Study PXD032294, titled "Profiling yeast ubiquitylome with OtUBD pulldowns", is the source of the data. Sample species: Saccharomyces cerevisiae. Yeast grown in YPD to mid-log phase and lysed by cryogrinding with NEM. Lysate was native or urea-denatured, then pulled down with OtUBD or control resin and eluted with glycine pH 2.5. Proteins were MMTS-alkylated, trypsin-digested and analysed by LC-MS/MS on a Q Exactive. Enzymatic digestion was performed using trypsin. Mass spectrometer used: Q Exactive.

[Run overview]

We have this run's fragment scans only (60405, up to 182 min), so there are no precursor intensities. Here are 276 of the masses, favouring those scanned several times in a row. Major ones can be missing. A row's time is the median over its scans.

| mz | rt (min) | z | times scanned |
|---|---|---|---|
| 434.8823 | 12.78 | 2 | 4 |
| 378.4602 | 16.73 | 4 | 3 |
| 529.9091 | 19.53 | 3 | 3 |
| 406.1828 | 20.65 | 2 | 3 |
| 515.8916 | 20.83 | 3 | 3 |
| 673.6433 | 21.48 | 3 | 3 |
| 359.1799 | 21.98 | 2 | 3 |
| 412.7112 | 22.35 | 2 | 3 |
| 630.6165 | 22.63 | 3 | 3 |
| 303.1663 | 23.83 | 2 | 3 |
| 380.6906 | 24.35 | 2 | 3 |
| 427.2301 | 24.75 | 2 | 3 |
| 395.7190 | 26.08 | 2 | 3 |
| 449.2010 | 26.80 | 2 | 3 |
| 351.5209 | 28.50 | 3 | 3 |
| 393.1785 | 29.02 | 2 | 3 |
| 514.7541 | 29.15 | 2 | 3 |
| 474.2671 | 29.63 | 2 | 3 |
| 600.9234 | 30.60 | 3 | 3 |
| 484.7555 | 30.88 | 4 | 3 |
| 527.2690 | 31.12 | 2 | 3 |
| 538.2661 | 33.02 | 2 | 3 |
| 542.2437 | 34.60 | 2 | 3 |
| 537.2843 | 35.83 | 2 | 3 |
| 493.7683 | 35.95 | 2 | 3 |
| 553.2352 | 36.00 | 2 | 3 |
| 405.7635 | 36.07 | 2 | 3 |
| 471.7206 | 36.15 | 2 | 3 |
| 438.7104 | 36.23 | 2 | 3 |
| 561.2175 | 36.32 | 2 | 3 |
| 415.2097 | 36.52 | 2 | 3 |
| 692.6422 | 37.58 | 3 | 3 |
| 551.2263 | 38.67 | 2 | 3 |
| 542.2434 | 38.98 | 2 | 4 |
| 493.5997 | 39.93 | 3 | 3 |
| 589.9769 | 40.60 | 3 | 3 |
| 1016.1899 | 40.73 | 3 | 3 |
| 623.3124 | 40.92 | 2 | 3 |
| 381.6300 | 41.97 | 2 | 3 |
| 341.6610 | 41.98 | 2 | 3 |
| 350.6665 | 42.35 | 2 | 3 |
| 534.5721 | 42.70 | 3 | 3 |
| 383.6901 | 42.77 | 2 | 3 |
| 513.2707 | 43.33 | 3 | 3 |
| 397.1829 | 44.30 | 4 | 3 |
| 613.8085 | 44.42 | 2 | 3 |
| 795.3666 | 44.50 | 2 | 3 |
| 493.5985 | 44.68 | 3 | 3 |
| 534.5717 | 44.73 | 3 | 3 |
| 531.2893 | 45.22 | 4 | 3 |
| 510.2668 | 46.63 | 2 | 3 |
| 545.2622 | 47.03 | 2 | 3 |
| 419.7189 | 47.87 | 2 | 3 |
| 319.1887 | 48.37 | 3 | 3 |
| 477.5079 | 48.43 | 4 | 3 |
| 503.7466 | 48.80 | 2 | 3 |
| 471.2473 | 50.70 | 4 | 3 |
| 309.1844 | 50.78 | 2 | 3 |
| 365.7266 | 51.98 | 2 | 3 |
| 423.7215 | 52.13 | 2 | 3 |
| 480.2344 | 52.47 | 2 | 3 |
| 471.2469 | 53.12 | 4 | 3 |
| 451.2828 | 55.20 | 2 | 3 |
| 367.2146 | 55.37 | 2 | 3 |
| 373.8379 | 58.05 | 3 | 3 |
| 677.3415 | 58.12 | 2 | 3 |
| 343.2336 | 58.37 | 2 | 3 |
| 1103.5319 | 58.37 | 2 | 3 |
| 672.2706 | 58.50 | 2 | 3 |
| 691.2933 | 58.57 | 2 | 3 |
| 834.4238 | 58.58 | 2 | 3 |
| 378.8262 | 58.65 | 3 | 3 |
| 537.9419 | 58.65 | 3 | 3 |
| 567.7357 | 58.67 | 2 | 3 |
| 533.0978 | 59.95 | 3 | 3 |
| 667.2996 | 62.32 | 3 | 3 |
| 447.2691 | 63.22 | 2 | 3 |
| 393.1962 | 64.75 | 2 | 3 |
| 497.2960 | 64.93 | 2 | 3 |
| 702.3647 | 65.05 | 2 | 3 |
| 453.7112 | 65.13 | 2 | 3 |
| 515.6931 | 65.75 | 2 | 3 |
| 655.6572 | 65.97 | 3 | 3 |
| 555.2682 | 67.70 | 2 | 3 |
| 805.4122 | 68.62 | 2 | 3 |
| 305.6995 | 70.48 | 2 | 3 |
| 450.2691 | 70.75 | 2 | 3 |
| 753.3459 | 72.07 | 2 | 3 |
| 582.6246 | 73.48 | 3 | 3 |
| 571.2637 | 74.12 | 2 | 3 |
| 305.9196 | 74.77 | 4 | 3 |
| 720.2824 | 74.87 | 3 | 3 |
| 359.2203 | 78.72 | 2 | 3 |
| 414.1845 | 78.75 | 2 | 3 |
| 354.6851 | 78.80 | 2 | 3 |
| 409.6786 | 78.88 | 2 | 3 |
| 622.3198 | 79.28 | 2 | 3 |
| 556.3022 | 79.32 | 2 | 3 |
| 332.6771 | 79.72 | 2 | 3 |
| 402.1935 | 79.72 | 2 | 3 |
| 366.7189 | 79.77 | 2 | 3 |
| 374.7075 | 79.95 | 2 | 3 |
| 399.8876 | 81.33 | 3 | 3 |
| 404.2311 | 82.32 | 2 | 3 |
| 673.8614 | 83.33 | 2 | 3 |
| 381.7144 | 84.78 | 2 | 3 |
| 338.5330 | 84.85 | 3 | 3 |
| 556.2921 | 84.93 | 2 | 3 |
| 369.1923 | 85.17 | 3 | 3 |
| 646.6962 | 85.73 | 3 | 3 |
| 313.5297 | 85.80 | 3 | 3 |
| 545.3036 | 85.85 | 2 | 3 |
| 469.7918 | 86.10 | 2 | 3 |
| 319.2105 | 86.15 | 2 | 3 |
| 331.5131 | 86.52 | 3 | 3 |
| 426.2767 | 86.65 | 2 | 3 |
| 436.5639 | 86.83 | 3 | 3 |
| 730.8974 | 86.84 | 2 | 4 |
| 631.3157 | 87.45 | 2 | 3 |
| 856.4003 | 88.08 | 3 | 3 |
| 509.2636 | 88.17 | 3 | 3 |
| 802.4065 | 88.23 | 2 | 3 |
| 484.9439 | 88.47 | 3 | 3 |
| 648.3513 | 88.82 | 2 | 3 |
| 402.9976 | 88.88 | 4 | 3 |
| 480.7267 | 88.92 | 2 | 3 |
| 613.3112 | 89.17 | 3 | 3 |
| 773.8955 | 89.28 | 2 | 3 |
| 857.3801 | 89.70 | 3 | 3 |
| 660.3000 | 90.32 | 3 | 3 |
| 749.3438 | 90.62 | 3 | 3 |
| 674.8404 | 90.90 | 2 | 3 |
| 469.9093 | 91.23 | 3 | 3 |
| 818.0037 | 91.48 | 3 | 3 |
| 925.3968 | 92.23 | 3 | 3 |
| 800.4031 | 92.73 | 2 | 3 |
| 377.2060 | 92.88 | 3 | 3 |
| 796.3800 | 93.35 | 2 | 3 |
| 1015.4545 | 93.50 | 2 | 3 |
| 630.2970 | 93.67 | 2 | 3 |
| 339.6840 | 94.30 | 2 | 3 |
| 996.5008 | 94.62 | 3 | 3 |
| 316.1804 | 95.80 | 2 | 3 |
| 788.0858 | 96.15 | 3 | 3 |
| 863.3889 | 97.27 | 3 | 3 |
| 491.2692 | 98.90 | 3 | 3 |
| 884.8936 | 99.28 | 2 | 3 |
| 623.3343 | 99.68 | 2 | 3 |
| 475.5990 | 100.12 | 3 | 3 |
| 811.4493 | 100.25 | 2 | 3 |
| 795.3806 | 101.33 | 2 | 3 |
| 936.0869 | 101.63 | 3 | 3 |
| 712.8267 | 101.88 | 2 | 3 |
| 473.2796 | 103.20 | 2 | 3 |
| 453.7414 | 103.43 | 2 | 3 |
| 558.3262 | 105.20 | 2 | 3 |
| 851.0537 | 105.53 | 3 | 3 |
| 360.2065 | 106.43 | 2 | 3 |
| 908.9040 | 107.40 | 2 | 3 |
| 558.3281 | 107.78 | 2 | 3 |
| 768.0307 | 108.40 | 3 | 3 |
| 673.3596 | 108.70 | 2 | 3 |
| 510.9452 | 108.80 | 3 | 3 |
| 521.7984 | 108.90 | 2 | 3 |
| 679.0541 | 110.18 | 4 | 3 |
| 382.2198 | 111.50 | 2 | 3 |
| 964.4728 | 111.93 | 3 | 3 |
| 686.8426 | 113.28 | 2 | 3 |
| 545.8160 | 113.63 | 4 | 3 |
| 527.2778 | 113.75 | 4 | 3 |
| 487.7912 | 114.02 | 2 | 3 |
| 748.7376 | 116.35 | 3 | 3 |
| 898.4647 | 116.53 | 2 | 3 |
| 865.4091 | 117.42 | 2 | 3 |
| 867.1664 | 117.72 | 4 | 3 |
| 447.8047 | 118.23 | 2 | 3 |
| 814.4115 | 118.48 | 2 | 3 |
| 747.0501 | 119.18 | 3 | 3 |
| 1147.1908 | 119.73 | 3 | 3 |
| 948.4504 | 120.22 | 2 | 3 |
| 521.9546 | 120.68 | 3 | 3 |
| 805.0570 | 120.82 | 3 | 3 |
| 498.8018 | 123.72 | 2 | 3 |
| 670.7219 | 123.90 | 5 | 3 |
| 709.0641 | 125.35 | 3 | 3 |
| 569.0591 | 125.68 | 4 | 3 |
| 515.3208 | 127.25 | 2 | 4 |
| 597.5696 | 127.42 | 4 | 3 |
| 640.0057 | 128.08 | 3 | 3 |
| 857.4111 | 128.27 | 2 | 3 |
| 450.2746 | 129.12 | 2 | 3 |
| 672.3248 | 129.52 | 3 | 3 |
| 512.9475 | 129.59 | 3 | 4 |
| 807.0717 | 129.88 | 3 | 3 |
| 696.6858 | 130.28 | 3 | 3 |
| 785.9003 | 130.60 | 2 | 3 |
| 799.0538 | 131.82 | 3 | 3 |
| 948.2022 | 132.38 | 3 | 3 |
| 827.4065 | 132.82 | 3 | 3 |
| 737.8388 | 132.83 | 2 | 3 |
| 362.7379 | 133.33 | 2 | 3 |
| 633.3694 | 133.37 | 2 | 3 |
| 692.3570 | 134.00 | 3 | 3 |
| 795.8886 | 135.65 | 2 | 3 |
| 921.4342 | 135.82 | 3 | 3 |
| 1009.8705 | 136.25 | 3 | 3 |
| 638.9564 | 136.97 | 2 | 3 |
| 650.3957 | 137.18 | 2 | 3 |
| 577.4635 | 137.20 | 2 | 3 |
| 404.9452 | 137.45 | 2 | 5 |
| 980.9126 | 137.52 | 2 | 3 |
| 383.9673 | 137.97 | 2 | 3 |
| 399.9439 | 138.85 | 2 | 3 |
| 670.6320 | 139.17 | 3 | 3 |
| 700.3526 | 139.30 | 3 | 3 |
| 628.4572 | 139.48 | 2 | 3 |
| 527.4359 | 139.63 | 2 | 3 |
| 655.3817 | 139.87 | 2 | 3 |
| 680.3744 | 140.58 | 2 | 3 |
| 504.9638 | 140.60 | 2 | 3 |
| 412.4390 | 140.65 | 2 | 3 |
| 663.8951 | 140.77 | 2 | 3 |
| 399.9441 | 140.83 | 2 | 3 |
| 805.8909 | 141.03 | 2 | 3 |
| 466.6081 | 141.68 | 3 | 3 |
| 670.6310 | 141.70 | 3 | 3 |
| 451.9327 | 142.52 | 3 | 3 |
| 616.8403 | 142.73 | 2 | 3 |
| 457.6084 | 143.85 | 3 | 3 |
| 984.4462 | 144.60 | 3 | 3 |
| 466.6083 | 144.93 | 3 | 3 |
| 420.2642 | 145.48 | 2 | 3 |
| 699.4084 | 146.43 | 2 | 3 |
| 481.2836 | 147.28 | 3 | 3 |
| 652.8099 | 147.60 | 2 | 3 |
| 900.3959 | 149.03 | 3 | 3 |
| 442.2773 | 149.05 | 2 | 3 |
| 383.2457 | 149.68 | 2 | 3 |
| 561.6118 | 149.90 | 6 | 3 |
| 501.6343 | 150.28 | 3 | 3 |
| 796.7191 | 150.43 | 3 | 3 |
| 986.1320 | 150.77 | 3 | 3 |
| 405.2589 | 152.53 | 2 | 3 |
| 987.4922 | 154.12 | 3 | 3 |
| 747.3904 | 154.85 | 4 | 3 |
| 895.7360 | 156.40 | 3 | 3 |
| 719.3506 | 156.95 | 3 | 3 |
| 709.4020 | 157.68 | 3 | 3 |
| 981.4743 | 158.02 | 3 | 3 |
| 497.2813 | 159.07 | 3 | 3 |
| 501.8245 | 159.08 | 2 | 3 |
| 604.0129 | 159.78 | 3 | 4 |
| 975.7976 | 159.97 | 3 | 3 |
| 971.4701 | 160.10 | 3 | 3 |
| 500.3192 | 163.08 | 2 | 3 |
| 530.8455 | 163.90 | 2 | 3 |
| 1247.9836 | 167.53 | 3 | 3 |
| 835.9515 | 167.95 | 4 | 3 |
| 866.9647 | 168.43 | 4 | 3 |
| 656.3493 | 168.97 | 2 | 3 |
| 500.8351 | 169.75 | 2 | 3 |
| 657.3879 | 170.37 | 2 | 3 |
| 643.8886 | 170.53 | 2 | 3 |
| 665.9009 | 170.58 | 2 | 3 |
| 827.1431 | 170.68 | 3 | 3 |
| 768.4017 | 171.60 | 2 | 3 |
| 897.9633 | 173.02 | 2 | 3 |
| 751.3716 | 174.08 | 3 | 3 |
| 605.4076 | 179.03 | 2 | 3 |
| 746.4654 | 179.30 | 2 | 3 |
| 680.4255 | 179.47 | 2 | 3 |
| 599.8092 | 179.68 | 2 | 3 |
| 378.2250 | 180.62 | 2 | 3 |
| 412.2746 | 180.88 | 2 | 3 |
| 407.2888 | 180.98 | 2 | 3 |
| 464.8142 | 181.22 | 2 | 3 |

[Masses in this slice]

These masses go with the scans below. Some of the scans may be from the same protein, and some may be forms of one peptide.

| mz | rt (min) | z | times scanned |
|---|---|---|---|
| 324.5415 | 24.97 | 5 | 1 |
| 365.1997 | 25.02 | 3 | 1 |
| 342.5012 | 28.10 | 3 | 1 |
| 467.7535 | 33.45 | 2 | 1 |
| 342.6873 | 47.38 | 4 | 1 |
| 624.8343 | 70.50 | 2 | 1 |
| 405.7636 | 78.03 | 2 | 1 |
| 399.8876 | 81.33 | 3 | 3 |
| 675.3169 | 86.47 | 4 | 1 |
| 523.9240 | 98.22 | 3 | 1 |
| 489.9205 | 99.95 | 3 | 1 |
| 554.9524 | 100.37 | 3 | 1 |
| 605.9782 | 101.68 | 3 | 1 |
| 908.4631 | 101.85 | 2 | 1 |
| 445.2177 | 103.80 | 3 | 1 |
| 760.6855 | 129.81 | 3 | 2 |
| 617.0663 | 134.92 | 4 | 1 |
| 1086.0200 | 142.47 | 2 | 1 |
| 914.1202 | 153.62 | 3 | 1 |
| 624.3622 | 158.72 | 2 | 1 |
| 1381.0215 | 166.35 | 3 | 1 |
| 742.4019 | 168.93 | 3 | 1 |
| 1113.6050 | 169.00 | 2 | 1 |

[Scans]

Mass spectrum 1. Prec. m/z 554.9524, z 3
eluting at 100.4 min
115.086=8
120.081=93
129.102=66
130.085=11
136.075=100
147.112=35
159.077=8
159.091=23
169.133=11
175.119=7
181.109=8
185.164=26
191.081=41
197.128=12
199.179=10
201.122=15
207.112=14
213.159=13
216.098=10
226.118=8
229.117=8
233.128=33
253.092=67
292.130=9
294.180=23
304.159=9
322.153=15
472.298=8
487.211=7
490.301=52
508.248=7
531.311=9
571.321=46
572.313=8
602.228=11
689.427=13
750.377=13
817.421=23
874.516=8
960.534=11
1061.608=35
Call: YWHDPGAFAKPVFK
ID confidence: 99%
Interpreted peaks: 120.08 -> Imm-F | 129.10 -> y1-H2O | 130.09 -> y1-NH3 | 136.08 -> Imm-Y | 147.11 -> y1 | 159.09 -> Imm-W | 197.13 -> y3^2 | 226.12 -> internal-PGA | 253.09 -> internal-HD | 294.18 -> y2 | 322.15 -> a2 | 487.21 -> b3 | 490.30 -> y4 | 531.31 -> y10^2 | 572.31 -> internal-PGAFAK | 602.23 -> b4 | 689.43 -> y6 | 1061.61 -> y10

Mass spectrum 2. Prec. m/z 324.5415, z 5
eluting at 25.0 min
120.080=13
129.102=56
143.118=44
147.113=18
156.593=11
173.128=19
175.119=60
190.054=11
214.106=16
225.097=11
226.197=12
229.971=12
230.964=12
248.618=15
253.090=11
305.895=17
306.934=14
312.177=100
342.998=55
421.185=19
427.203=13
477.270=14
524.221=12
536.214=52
Call: [Acetyl]-M[Oxidation]DRDHINDHDHR
ID confidence: 90%
Interpreted peaks: 156.59 -> y2^2 | 175.12 -> y1 | 190.05 -> b1 | 214.11 -> y3^2 | 312.18 -> y2 | 427.20 -> y3 | 524.22 -> internal-DRDH

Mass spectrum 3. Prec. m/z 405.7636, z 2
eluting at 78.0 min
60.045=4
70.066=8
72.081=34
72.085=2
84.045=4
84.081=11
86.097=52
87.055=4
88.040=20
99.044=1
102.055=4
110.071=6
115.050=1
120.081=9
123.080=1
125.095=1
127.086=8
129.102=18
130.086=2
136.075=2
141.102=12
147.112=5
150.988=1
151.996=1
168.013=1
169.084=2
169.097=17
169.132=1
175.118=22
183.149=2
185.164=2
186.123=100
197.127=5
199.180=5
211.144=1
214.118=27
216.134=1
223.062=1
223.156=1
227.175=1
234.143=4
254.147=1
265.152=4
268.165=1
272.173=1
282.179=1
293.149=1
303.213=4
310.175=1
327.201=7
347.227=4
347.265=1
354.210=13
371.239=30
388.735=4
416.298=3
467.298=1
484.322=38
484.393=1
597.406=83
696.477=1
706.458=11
Call: NVILPVR
ID confidence: 99%
Interpreted peaks: 70.07 -> Imm-P | 72.08 -> Imm-V | 86.10 -> Imm-L/I | 87.06 -> a1 | 169.13 -> internal-PV-CO | 175.12 -> y1 | 183.15 -> internal-LP-CO | 186.12 -> a2 | 197.13 -> internal-PV | 199.18 -> internal-IL-CO | 211.14 -> internal-LP | 214.12 -> b2 | 227.18 -> internal-IL | 310.18 -> b3-NH3 | 327.20 -> b3 | 354.21 -> y3-NH3 | 371.24 -> y3 | 467.30 -> y4-NH3 | 484.32 -> y4 | 597.41 -> y5 | 696.48 -> y6

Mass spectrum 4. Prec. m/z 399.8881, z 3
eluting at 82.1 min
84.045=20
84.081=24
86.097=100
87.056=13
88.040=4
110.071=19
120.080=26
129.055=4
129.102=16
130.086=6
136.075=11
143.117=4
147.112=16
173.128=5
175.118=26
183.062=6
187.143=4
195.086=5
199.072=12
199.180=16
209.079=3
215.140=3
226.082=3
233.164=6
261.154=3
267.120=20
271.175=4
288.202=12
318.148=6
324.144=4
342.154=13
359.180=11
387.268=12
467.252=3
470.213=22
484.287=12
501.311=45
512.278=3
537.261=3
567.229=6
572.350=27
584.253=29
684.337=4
Call: HGFQNINVLR
ID confidence: 99%
Interpreted peaks: 84.05 -> Imm-Q-NH3 | 86.10 -> Imm-L/I | 87.06 -> Imm-N | 110.07 -> Imm-H | 120.08 -> Imm-F | 175.12 -> y1 | 195.09 -> b2 | 271.18 -> y2-NH3 | 288.20 -> y2 | 324.14 -> b3-H2O | 342.15 -> b3 | 387.27 -> y3 | 470.21 -> b4 | 484.29 -> y4-NH3 | 501.31 -> y4 | 567.23 -> b5-NH3 | 584.25 -> b5

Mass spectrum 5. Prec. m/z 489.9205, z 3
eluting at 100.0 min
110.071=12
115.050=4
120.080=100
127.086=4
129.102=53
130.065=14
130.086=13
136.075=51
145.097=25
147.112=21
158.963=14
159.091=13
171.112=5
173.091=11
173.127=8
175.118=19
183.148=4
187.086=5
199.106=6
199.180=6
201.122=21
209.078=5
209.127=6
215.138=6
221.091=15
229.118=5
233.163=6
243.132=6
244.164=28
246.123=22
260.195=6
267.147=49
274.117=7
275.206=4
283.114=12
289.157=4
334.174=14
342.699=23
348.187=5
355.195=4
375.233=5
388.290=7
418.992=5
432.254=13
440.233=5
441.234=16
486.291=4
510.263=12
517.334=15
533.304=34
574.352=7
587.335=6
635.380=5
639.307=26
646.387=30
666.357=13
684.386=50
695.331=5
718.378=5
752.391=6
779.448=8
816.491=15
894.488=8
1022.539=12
Call: ATSWQDYVEIKK
ID confidence: 99%
Interpreted peaks: 129.10 -> y1-H2O | 130.09 -> y1-NH3 | 136.08 -> Imm-Y | 145.10 -> a2 | 147.11 -> y1 | 159.09 -> Imm-W | 173.09 -> b2 | 275.21 -> y2 | 388.29 -> y3 | 517.33 -> y4 | 894.49 -> y7 | 1022.54 -> y8

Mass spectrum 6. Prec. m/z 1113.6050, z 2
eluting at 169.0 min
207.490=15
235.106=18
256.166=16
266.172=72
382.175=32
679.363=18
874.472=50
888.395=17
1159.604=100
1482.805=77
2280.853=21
Call: SFFLFTPLLPSTPVGTIEMK selected as M+1
ID confidence: 90%
Interpreted peaks: 235.11 -> b2 | 382.18 -> b3 | 874.47 -> y8 | 1159.60 -> y11 | 1482.81 -> y14

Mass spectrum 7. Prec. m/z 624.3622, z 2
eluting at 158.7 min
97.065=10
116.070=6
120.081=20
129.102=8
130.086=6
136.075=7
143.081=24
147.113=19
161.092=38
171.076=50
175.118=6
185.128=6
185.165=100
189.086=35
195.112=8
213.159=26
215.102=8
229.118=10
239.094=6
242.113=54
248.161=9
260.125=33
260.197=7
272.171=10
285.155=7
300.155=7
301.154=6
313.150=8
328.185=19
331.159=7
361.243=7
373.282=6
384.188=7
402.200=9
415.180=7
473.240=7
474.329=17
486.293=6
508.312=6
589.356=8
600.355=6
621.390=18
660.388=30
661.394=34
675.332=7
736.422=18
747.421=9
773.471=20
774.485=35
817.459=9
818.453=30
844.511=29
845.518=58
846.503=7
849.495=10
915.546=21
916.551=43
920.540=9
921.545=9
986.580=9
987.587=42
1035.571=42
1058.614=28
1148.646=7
Call: VLDAIDLFLTK
ID confidence: 90%
Interpreted peaks: 120.08 -> Imm-F | 129.10 -> y1-H2O | 130.09 -> y1-NH3 | 147.11 -> y1 | 185.17 -> a2 | 213.16 -> b2 | 248.16 -> y2 | 300.16 -> internal-LDA | 328.19 -> b3 | 361.24 -> y3 | 415.18 -> internal-DAID | 508.31 -> y4 | 621.39 -> y5 | 736.42 -> y6 | 849.50 -> y7 | 920.54 -> y8 | 921.55 -> y8 iso1 | 1035.57 -> y9 | 1148.65 -> y10

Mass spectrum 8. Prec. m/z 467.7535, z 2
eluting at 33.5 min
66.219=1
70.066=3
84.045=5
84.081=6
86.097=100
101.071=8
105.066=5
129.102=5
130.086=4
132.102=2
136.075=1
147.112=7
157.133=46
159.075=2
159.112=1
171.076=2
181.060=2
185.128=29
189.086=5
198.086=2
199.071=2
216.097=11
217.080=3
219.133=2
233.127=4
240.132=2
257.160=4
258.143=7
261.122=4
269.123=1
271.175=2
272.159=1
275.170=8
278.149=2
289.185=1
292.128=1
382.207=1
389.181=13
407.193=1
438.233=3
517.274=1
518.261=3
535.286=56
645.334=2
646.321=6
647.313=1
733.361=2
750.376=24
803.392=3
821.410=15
Call: LASQPYQK
ID confidence: 99%
Interpreted peaks: 70.07 -> Imm-P | 84.05 -> Imm-Q-NH3 | 84.08 -> Imm-K-NH3 | 86.10 -> Imm-L/I | 101.07 -> Imm-Q | 129.10 -> y1-H2O | 130.09 -> y1-NH3 | 136.08 -> Imm-Y | 147.11 -> y1 | 157.13 -> a2 | 159.08 -> internal-AS | 185.13 -> b2 | 198.09 -> internal-SQ-H2O | 216.10 -> internal-SQ | 233.13 -> internal-PY-CO | 257.16 -> y2-H2O | 258.14 -> y2-NH3 | 261.12 -> internal-PY | 272.16 -> b3 | 275.17 -> y2 | 292.13 -> internal-YQ | 382.21 -> b4-H2O | 389.18 -> internal-QPY | 438.23 -> y3 | 517.27 -> y4-H2O | 518.26 -> y4-NH3 | 535.29 -> y4 | 646.32 -> y5-NH3 | 750.38 -> y6 | 821.41 -> y7

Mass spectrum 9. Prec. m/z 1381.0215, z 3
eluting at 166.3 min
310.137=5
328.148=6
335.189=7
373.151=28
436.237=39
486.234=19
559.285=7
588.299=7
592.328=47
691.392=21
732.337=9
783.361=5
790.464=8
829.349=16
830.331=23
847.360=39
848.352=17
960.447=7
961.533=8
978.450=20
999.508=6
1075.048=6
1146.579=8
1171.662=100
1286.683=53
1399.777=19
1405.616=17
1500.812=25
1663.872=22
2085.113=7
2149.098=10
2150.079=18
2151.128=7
Call: DTLNAM[Oxidation]NAPLQGYPTELFPM[Oxidation]QLYTLDPLGNVVGVTSTK
ID confidence: 90%
Interpreted peaks: 310.14 -> internal-PTE-H2O | 328.15 -> internal-PTE | 335.19 -> y3 | 373.15 -> internal-PM[Oxidation]Q | 436.24 -> y4 | 486.23 -> internal-PM[Oxidation]QL | 559.29 -> internal-PLQGY | 588.30 -> internal-PTELF | 592.33 -> y6 | 691.39 -> y7 | 783.36 -> b8-CH4SO | 790.46 -> y8 | 829.35 -> b8-H2O | 830.33 -> b8-NH3 | 847.36 -> b8 | 961.53 -> y10 | 1075.05 -> y20^2 | 1171.66 -> y12 | 1286.68 -> y13 | 1399.78 -> y14 | 1405.62 -> b13 | 1500.81 -> y15 | 1663.87 -> y16 | 2085.11 -> y20-CH4SO | 2149.10 -> y20

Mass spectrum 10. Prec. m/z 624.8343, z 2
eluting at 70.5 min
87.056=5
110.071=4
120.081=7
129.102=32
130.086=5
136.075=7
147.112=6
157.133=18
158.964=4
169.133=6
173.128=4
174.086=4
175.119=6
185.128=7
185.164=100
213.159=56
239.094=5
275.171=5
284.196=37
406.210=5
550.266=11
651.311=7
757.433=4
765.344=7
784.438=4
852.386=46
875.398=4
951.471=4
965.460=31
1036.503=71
Call: VIALSNTGSMGAK
ID confidence: 99%
Interpreted peaks: 87.06 -> Imm-N | 129.10 -> y1-H2O | 130.09 -> y1-NH3 | 147.11 -> y1 | 157.13 -> internal-IA-CO | 185.13 -> internal-IA | 185.16 -> a2 | 213.16 -> b2 | 275.17 -> y3 | 284.20 -> b3 | 406.21 -> y4 | 550.27 -> y6 | 651.31 -> y7 | 852.39 -> y9 | 965.46 -> y10 | 1036.50 -> y11

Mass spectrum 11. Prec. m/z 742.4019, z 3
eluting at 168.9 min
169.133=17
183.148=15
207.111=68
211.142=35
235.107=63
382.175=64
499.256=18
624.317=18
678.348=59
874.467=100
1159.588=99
Call: SFFLFTPLLPSTPVGTIEMK
ID confidence: 90%
Interpreted peaks: 183.15 -> internal-PL-CO | 207.11 -> a2 | 211.14 -> internal-PL | 235.11 -> b2 | 382.18 -> b3 | 624.32 -> b5-H2O | 678.35 -> y6 | 874.47 -> y8 | 1159.59 -> y11

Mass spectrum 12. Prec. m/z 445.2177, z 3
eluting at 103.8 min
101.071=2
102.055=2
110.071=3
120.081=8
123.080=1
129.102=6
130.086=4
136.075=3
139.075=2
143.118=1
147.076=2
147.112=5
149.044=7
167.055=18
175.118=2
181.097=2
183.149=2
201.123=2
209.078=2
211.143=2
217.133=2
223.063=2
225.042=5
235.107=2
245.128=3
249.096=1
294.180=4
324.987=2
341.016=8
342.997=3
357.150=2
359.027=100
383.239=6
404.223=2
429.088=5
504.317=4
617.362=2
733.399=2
Call: SSQHLC[Methylthio]QPLFK
ID confidence: 90%
Interpreted peaks: 101.07 -> Imm-Q | 110.07 -> Imm-H | 120.08 -> Imm-F | 129.10 -> y1-H2O | 130.09 -> y1-NH3 | 147.08 -> a2 | 147.11 -> y1 | 294.18 -> y2 | 504.32 -> y4

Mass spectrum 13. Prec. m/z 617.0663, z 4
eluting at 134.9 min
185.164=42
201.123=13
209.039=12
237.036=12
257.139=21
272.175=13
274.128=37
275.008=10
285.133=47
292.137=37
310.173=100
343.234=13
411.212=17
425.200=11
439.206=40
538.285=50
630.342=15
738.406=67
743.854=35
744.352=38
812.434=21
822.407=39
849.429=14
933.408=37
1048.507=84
Call: GPHFPEPLRNPEDLQTVLDYK
ID confidence: 90%
Interpreted peaks: 201.12 -> internal-TV | 257.14 -> internal-HF-CO | 274.13 -> b3-H2O | 285.13 -> internal-HF | 292.14 -> b3 | 310.17 -> y2 | 411.21 -> a4 | 425.20 -> y3 | 439.21 -> b4 | 538.29 -> y4 | 738.41 -> y6 | 743.85 -> b13^2 | 744.35 -> b7-H2O | 849.43 -> y7-NH3

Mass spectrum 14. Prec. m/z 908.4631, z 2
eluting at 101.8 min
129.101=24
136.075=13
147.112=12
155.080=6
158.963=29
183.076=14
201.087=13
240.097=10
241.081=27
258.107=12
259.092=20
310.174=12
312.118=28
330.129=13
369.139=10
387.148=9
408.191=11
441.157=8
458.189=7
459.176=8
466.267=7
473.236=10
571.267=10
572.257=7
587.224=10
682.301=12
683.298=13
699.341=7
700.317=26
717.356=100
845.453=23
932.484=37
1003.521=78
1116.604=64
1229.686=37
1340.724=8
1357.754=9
Call: EAEEQLIASKPFYYK
ID confidence: 99%
Interpreted peaks: 129.10 -> y1-H2O | 136.08 -> Imm-Y | 147.11 -> y1 | 183.08 -> b2-H2O | 201.09 -> b2 | 240.10 -> internal-EQ-H2O | 241.08 -> internal-EE-H2O | 258.11 -> internal-EQ | 259.09 -> internal-EE | 310.17 -> y2 | 312.12 -> b3-H2O | 330.13 -> b3 | 369.14 -> internal-EEQ-H2O | 387.15 -> internal-EEQ | 408.19 -> internal-PFY | 441.16 -> b4-H2O | 458.19 -> internal-AEEQ | 459.18 -> b4 | 473.24 -> y3 | 587.22 -> b5 | 682.30 -> b6-H2O | 700.32 -> b6 | 717.36 -> y5 | 845.45 -> y6 | 932.48 -> y7 | 1003.52 -> y8 | 1116.60 -> y9 | 1229.69 -> y10 | 1340.72 -> y11-NH3 | 1357.75 -> y11

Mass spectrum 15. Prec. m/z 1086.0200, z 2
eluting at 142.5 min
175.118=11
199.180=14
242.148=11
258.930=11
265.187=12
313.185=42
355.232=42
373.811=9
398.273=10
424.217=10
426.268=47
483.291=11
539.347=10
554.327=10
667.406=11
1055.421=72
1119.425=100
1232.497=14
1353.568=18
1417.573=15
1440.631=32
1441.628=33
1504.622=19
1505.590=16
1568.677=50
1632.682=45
Call: LIQALGASGQLPSVC[Methylthio]SYM[Oxidation]DR
ID confidence: 60%
Other candidates: IIQALGASGQLPSVC[Methylthio]SYM[Oxidation]DR (confidence 30%)
Interpreted peaks (first sequence): 175.12 -> y1 | 199.18 -> a2 | 242.15 -> internal-IQ | 313.19 -> internal-IQA | 355.23 -> b3 | 398.27 -> a4 | 426.27 -> b4 | 539.35 -> b5 | 667.41 -> b7 | 1055.42 -> y9-CH4SO | 1119.43 -> y9 | 1232.50 -> y10 | 1417.57 -> y12 | 1504.62 -> y13 | 1568.68 -> y15-CH4SO | 1632.68 -> y15

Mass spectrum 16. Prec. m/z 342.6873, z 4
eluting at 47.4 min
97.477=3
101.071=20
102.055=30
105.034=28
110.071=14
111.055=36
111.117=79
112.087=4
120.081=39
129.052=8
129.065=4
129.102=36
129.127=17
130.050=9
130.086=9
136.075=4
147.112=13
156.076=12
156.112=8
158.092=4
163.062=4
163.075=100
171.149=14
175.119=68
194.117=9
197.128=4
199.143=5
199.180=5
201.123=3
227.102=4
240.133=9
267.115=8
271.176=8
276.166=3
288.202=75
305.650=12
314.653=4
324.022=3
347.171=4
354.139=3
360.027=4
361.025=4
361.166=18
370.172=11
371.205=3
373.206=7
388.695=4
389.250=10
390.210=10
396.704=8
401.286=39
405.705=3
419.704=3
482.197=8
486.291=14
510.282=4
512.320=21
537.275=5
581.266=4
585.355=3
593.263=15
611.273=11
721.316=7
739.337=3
Call: EKSEHQVELIR
ID confidence: 99%
Interpreted peaks: 101.07 -> Imm-Q | 102.06 -> a1 | 110.07 -> Imm-H | 112.09 -> Imm-R-NH3 | 158.09 -> y1-NH3 | 175.12 -> y1 | 240.13 -> b2-H2O | 271.18 -> y2-NH3 | 288.20 -> y2 | 354.14 -> internal-SEH | 361.17 -> b6-H2O^2 | 370.17 -> b6^2 | 401.29 -> y3 | 419.70 -> b7^2 | 482.20 -> internal-SEHQ | 512.32 -> y4-H2O | 593.26 -> b5-H2O | 611.27 -> b5 | 739.34 -> b6

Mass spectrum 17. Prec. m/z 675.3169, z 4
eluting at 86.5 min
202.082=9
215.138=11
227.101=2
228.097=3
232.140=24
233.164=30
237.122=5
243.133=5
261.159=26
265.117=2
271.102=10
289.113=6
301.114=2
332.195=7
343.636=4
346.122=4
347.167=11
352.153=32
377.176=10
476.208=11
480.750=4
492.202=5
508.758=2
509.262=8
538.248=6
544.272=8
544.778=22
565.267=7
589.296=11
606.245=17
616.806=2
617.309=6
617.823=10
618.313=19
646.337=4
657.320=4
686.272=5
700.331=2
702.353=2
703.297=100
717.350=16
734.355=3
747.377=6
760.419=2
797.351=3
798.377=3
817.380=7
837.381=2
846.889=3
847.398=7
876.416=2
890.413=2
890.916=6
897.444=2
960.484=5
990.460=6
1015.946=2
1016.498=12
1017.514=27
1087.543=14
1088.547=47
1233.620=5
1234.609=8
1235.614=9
Call: GNESDK[GG]FTKIETESTTIPNDSDR
ID confidence: 20%
Other candidates: GNESDKFTK[GG]IETESTTIPNDSDR (confidence 15%)
Interpreted peaks (first sequence): 301.11 -> b3 | 343.64 -> y6-NH3^2 | 352.15 -> y6^2 | 377.18 -> y3 | 492.20 -> y4 | 606.25 -> y5 | 686.27 -> y6-NH3 | 703.30 -> y6 | 798.38 -> y7-H2O | 1234.61 -> b10 | 1235.61 -> b10 iso1

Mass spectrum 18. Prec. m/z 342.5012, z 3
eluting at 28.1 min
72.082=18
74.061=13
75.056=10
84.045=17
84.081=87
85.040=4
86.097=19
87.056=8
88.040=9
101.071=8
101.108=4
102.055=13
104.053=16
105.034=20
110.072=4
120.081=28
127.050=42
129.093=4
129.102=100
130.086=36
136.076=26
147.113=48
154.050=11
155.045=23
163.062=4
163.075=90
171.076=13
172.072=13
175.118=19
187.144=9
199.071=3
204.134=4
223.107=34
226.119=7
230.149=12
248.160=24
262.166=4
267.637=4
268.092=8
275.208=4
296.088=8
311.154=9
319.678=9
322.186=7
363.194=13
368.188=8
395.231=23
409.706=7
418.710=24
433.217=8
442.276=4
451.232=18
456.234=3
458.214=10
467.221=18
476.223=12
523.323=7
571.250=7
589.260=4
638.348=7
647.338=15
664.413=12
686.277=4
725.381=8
Call: GNESDKFTK
ID confidence: 99%
Interpreted peaks: 74.06 -> y1^2 | 84.05 -> Imm-E-H2O | 84.08 -> Imm-K-NH3 | 87.06 -> Imm-N | 88.04 -> Imm-D | 101.11 -> Imm-K | 102.06 -> Imm-E | 120.08 -> Imm-F | 129.10 -> y1-H2O | 130.09 -> y1-NH3 | 147.11 -> y1 | 155.05 -> b2-NH3 | 172.07 -> b2 | 230.15 -> y2-H2O | 248.16 -> y2 | 262.17 -> y4^2 | 319.68 -> y5^2 | 363.19 -> y6^2 | 395.23 -> y3 | 418.71 -> y7-H2O^2 | 476.22 -> y8-NH3^2 | 523.32 -> y4 | 638.35 -> y5 | 725.38 -> y6

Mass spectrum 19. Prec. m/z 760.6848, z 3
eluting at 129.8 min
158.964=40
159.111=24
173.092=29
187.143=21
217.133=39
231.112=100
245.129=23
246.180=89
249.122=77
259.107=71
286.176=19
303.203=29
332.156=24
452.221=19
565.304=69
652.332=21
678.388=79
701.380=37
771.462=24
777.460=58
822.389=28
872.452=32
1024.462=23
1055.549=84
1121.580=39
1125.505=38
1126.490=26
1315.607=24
Call: unassigned

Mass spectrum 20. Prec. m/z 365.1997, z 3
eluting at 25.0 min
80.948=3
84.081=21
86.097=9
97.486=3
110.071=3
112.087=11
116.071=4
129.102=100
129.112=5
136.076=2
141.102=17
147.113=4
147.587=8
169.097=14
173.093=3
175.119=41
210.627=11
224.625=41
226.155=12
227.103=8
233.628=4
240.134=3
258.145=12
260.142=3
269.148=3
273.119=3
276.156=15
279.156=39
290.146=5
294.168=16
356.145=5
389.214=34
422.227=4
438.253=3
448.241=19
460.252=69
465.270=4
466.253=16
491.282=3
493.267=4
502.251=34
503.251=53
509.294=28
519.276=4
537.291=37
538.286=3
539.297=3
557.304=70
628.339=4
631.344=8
Call: RHATAPAVDR
ID confidence: 99%
Interpreted peaks: 110.07 -> Imm-H | 112.09 -> Imm-R-NH3 | 129.11 -> a1 | 141.10 -> internal-AP-CO | 147.59 -> b2^2 | 169.10 -> internal-AP | 173.09 -> internal-AT | 175.12 -> y1 | 224.63 -> b4-H2O^2 | 233.63 -> b4^2 | 240.13 -> internal-APA | 260.14 -> b5-H2O^2 | 269.15 -> b5^2 | 273.12 -> y2-NH3 | 276.16 -> b2-H2O | 279.16 -> y5^2 | 290.15 -> y2 | 294.17 -> b2 | 389.21 -> y3 | 448.24 -> b4-H2O | 460.25 -> y4 | 466.25 -> b4 | 509.29 -> a5 | 519.28 -> b5-H2O | 537.29 -> b5 | 539.30 -> y5-H2O | 557.30 -> y5 | 628.34 -> y6

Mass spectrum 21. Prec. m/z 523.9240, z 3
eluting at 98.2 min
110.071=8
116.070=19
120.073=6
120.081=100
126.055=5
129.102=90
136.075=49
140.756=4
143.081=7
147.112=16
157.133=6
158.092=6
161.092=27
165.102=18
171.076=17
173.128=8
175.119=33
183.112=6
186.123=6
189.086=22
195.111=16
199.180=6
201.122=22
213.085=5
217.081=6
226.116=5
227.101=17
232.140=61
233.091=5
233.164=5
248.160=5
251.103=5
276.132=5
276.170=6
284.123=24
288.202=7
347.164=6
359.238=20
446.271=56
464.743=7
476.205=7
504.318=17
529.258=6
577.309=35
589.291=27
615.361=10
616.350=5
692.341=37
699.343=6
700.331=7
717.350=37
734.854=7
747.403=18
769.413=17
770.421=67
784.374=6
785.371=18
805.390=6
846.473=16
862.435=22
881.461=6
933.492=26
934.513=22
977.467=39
Call: TSEFKDGLDMSAIR
ID confidence: 99%
Interpreted peaks: 120.08 -> Imm-F | 158.09 -> y1-NH3 | 161.09 -> a2 | 171.08 -> b2-H2O | 175.12 -> y1 | 189.09 -> b2 | 288.20 -> y2 | 359.24 -> y3 | 446.27 -> y4 | 577.31 -> y5 | 692.34 -> y6 | 734.85 -> y13^2 | 862.44 -> y8 | 977.47 -> y9

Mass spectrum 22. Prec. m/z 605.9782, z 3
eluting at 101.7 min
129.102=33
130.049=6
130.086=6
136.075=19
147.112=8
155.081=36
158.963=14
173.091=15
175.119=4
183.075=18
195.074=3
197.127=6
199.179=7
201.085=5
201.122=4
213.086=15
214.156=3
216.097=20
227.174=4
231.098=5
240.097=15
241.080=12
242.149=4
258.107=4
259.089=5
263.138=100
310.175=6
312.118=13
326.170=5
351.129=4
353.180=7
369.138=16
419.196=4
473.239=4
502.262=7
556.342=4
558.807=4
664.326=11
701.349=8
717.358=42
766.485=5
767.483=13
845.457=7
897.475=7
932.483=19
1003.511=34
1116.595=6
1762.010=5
The same neutral mass as scan 14, at another charge and at about the same time. The peaks in common include scan 14's y1, y2, y3, y5, y6, y7, y8 and y9.
Call: EAEEQLIASKPFYYK
ID confidence: 99%
Interpreted peaks: 129.10 -> y1-H2O | 130.09 -> y1-NH3 | 136.08 -> Imm-Y | 147.11 -> y1 | 173.09 -> a2 | 183.08 -> b2-H2O | 201.09 -> b2 | 310.18 -> y2 | 312.12 -> b3-H2O | 473.24 -> y3 | 502.26 -> y8^2 | 558.81 -> y9^2 | 717.36 -> y5 | 845.46 -> y6 | 932.48 -> y7 | 1003.51 -> y8 | 1116.60 -> y9

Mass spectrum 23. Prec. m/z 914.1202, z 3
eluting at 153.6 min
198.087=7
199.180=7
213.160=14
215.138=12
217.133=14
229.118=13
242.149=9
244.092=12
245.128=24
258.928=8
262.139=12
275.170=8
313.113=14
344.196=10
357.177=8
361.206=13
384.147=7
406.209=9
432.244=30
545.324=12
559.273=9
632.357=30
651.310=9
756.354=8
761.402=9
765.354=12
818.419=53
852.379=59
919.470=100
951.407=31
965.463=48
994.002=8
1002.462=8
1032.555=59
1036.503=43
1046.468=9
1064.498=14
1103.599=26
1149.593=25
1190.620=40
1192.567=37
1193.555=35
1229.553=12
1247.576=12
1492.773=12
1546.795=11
Call: LLSGSNSEDVSASPFVIALSNTGSMGAK selected as M+1
ID confidence: 90%
Interpreted peaks: 199.18 -> a2 | 275.17 -> y3 | 344.20 -> internal-PFV | 406.21 -> y4 | 651.31 -> y7 | 765.35 -> y8 | 852.38 -> y9 | 965.46 -> y10 | 1002.46 -> b10 | 1036.50 -> y11 | 1149.59 -> y12 | 1229.55 -> b13-H2O | 1247.58 -> b13 | 1492.77 -> y15

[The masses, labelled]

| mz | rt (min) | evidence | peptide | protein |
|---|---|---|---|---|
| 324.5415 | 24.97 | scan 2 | [Acetyl]-M[Oxidation]DRDHINDHDHR | SNA3 |
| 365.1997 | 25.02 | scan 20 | RHATAPAVDR | SNA3 |
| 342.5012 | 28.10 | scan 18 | GNESDKFTK | SAM3 |
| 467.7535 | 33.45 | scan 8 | LASQPYQK | SAM3 |
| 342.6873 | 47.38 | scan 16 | EKSEHQVELIR | BMH2 |
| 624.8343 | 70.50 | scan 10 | VIALSNTGSMGAK | SAM3 |
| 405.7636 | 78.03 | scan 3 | NVILPVR | PHO81 |
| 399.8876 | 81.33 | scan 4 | HGFQNINVLR | TRM8 |
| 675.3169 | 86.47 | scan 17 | GNESDK[GG]FTKIETESTTIPNDSDR (only a guess) | SAM3, if the peptide is right |
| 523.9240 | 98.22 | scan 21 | TSEFKDGLDMSAIR | KIN28 |
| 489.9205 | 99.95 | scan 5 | ATSWQDYVEIKK | YJL068C |
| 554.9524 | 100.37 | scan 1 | YWHDPGAFAKPVFK | SAM3 |
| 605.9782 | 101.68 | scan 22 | EAEEQLIASKPFYYK | SAM3 |
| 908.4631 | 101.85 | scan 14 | EAEEQLIASKPFYYK | SAM3 |
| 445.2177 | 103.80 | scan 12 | SSQHLC[Methylthio]QPLFK | PHO81 |
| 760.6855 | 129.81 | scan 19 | no label | - |
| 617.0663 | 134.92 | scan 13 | GPHFPEPLRNPEDLQTVLDYK | HEM12 |
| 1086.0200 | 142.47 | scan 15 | LIQALGASGQLPSVC[Methylthio]SYM[Oxidation]DR (I or L uncertain) | SAM3 |
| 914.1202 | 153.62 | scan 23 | LLSGSNSEDVSASPFVIALSNTGSMGAK selected as M+1 | SAM3 |
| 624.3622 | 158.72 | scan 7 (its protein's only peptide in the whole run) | VLDAIDLFLTK | VPS54 (rests on one peptide) |
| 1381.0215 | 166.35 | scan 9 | DTLNAM[Oxidation]NAPLQGYPTELFPM[Oxidation]QLYTLDPLGNVVGVTSTK | PFK2 |
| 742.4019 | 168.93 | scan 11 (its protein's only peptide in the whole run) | SFFLFTPLLPSTPVGTIEMK | NDE2 (rests on one peptide) |
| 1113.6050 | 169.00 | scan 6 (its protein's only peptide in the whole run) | SFFLFTPLLPSTPVGTIEMK selected as M+1 | NDE2 (rests on one peptide) |

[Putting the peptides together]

- Scans 1, 8, 10, 14, 15, 18, 22 and 23: 7 peptides of S-adenosylmethionine permease SAM3 (SAM3, Q08986). These scans cover residues 7-15, 68-75, 252-265, 330-357, 384-403 and 567-581 of its 587 residues. Scan 17 may belong here too.
- Scans 2 and 20: 2 peptides of Protein SNA3 (SNA3, P14359). These scans cover residues 1-12 and 83-92 of its 133 residues.
- Scans 3 and 12: 2 peptides of Phosphate system positive regulatory protein PHO81 (PHO81, P17442). These scans cover residues 542-552 and 755-761 of its 1178 residues.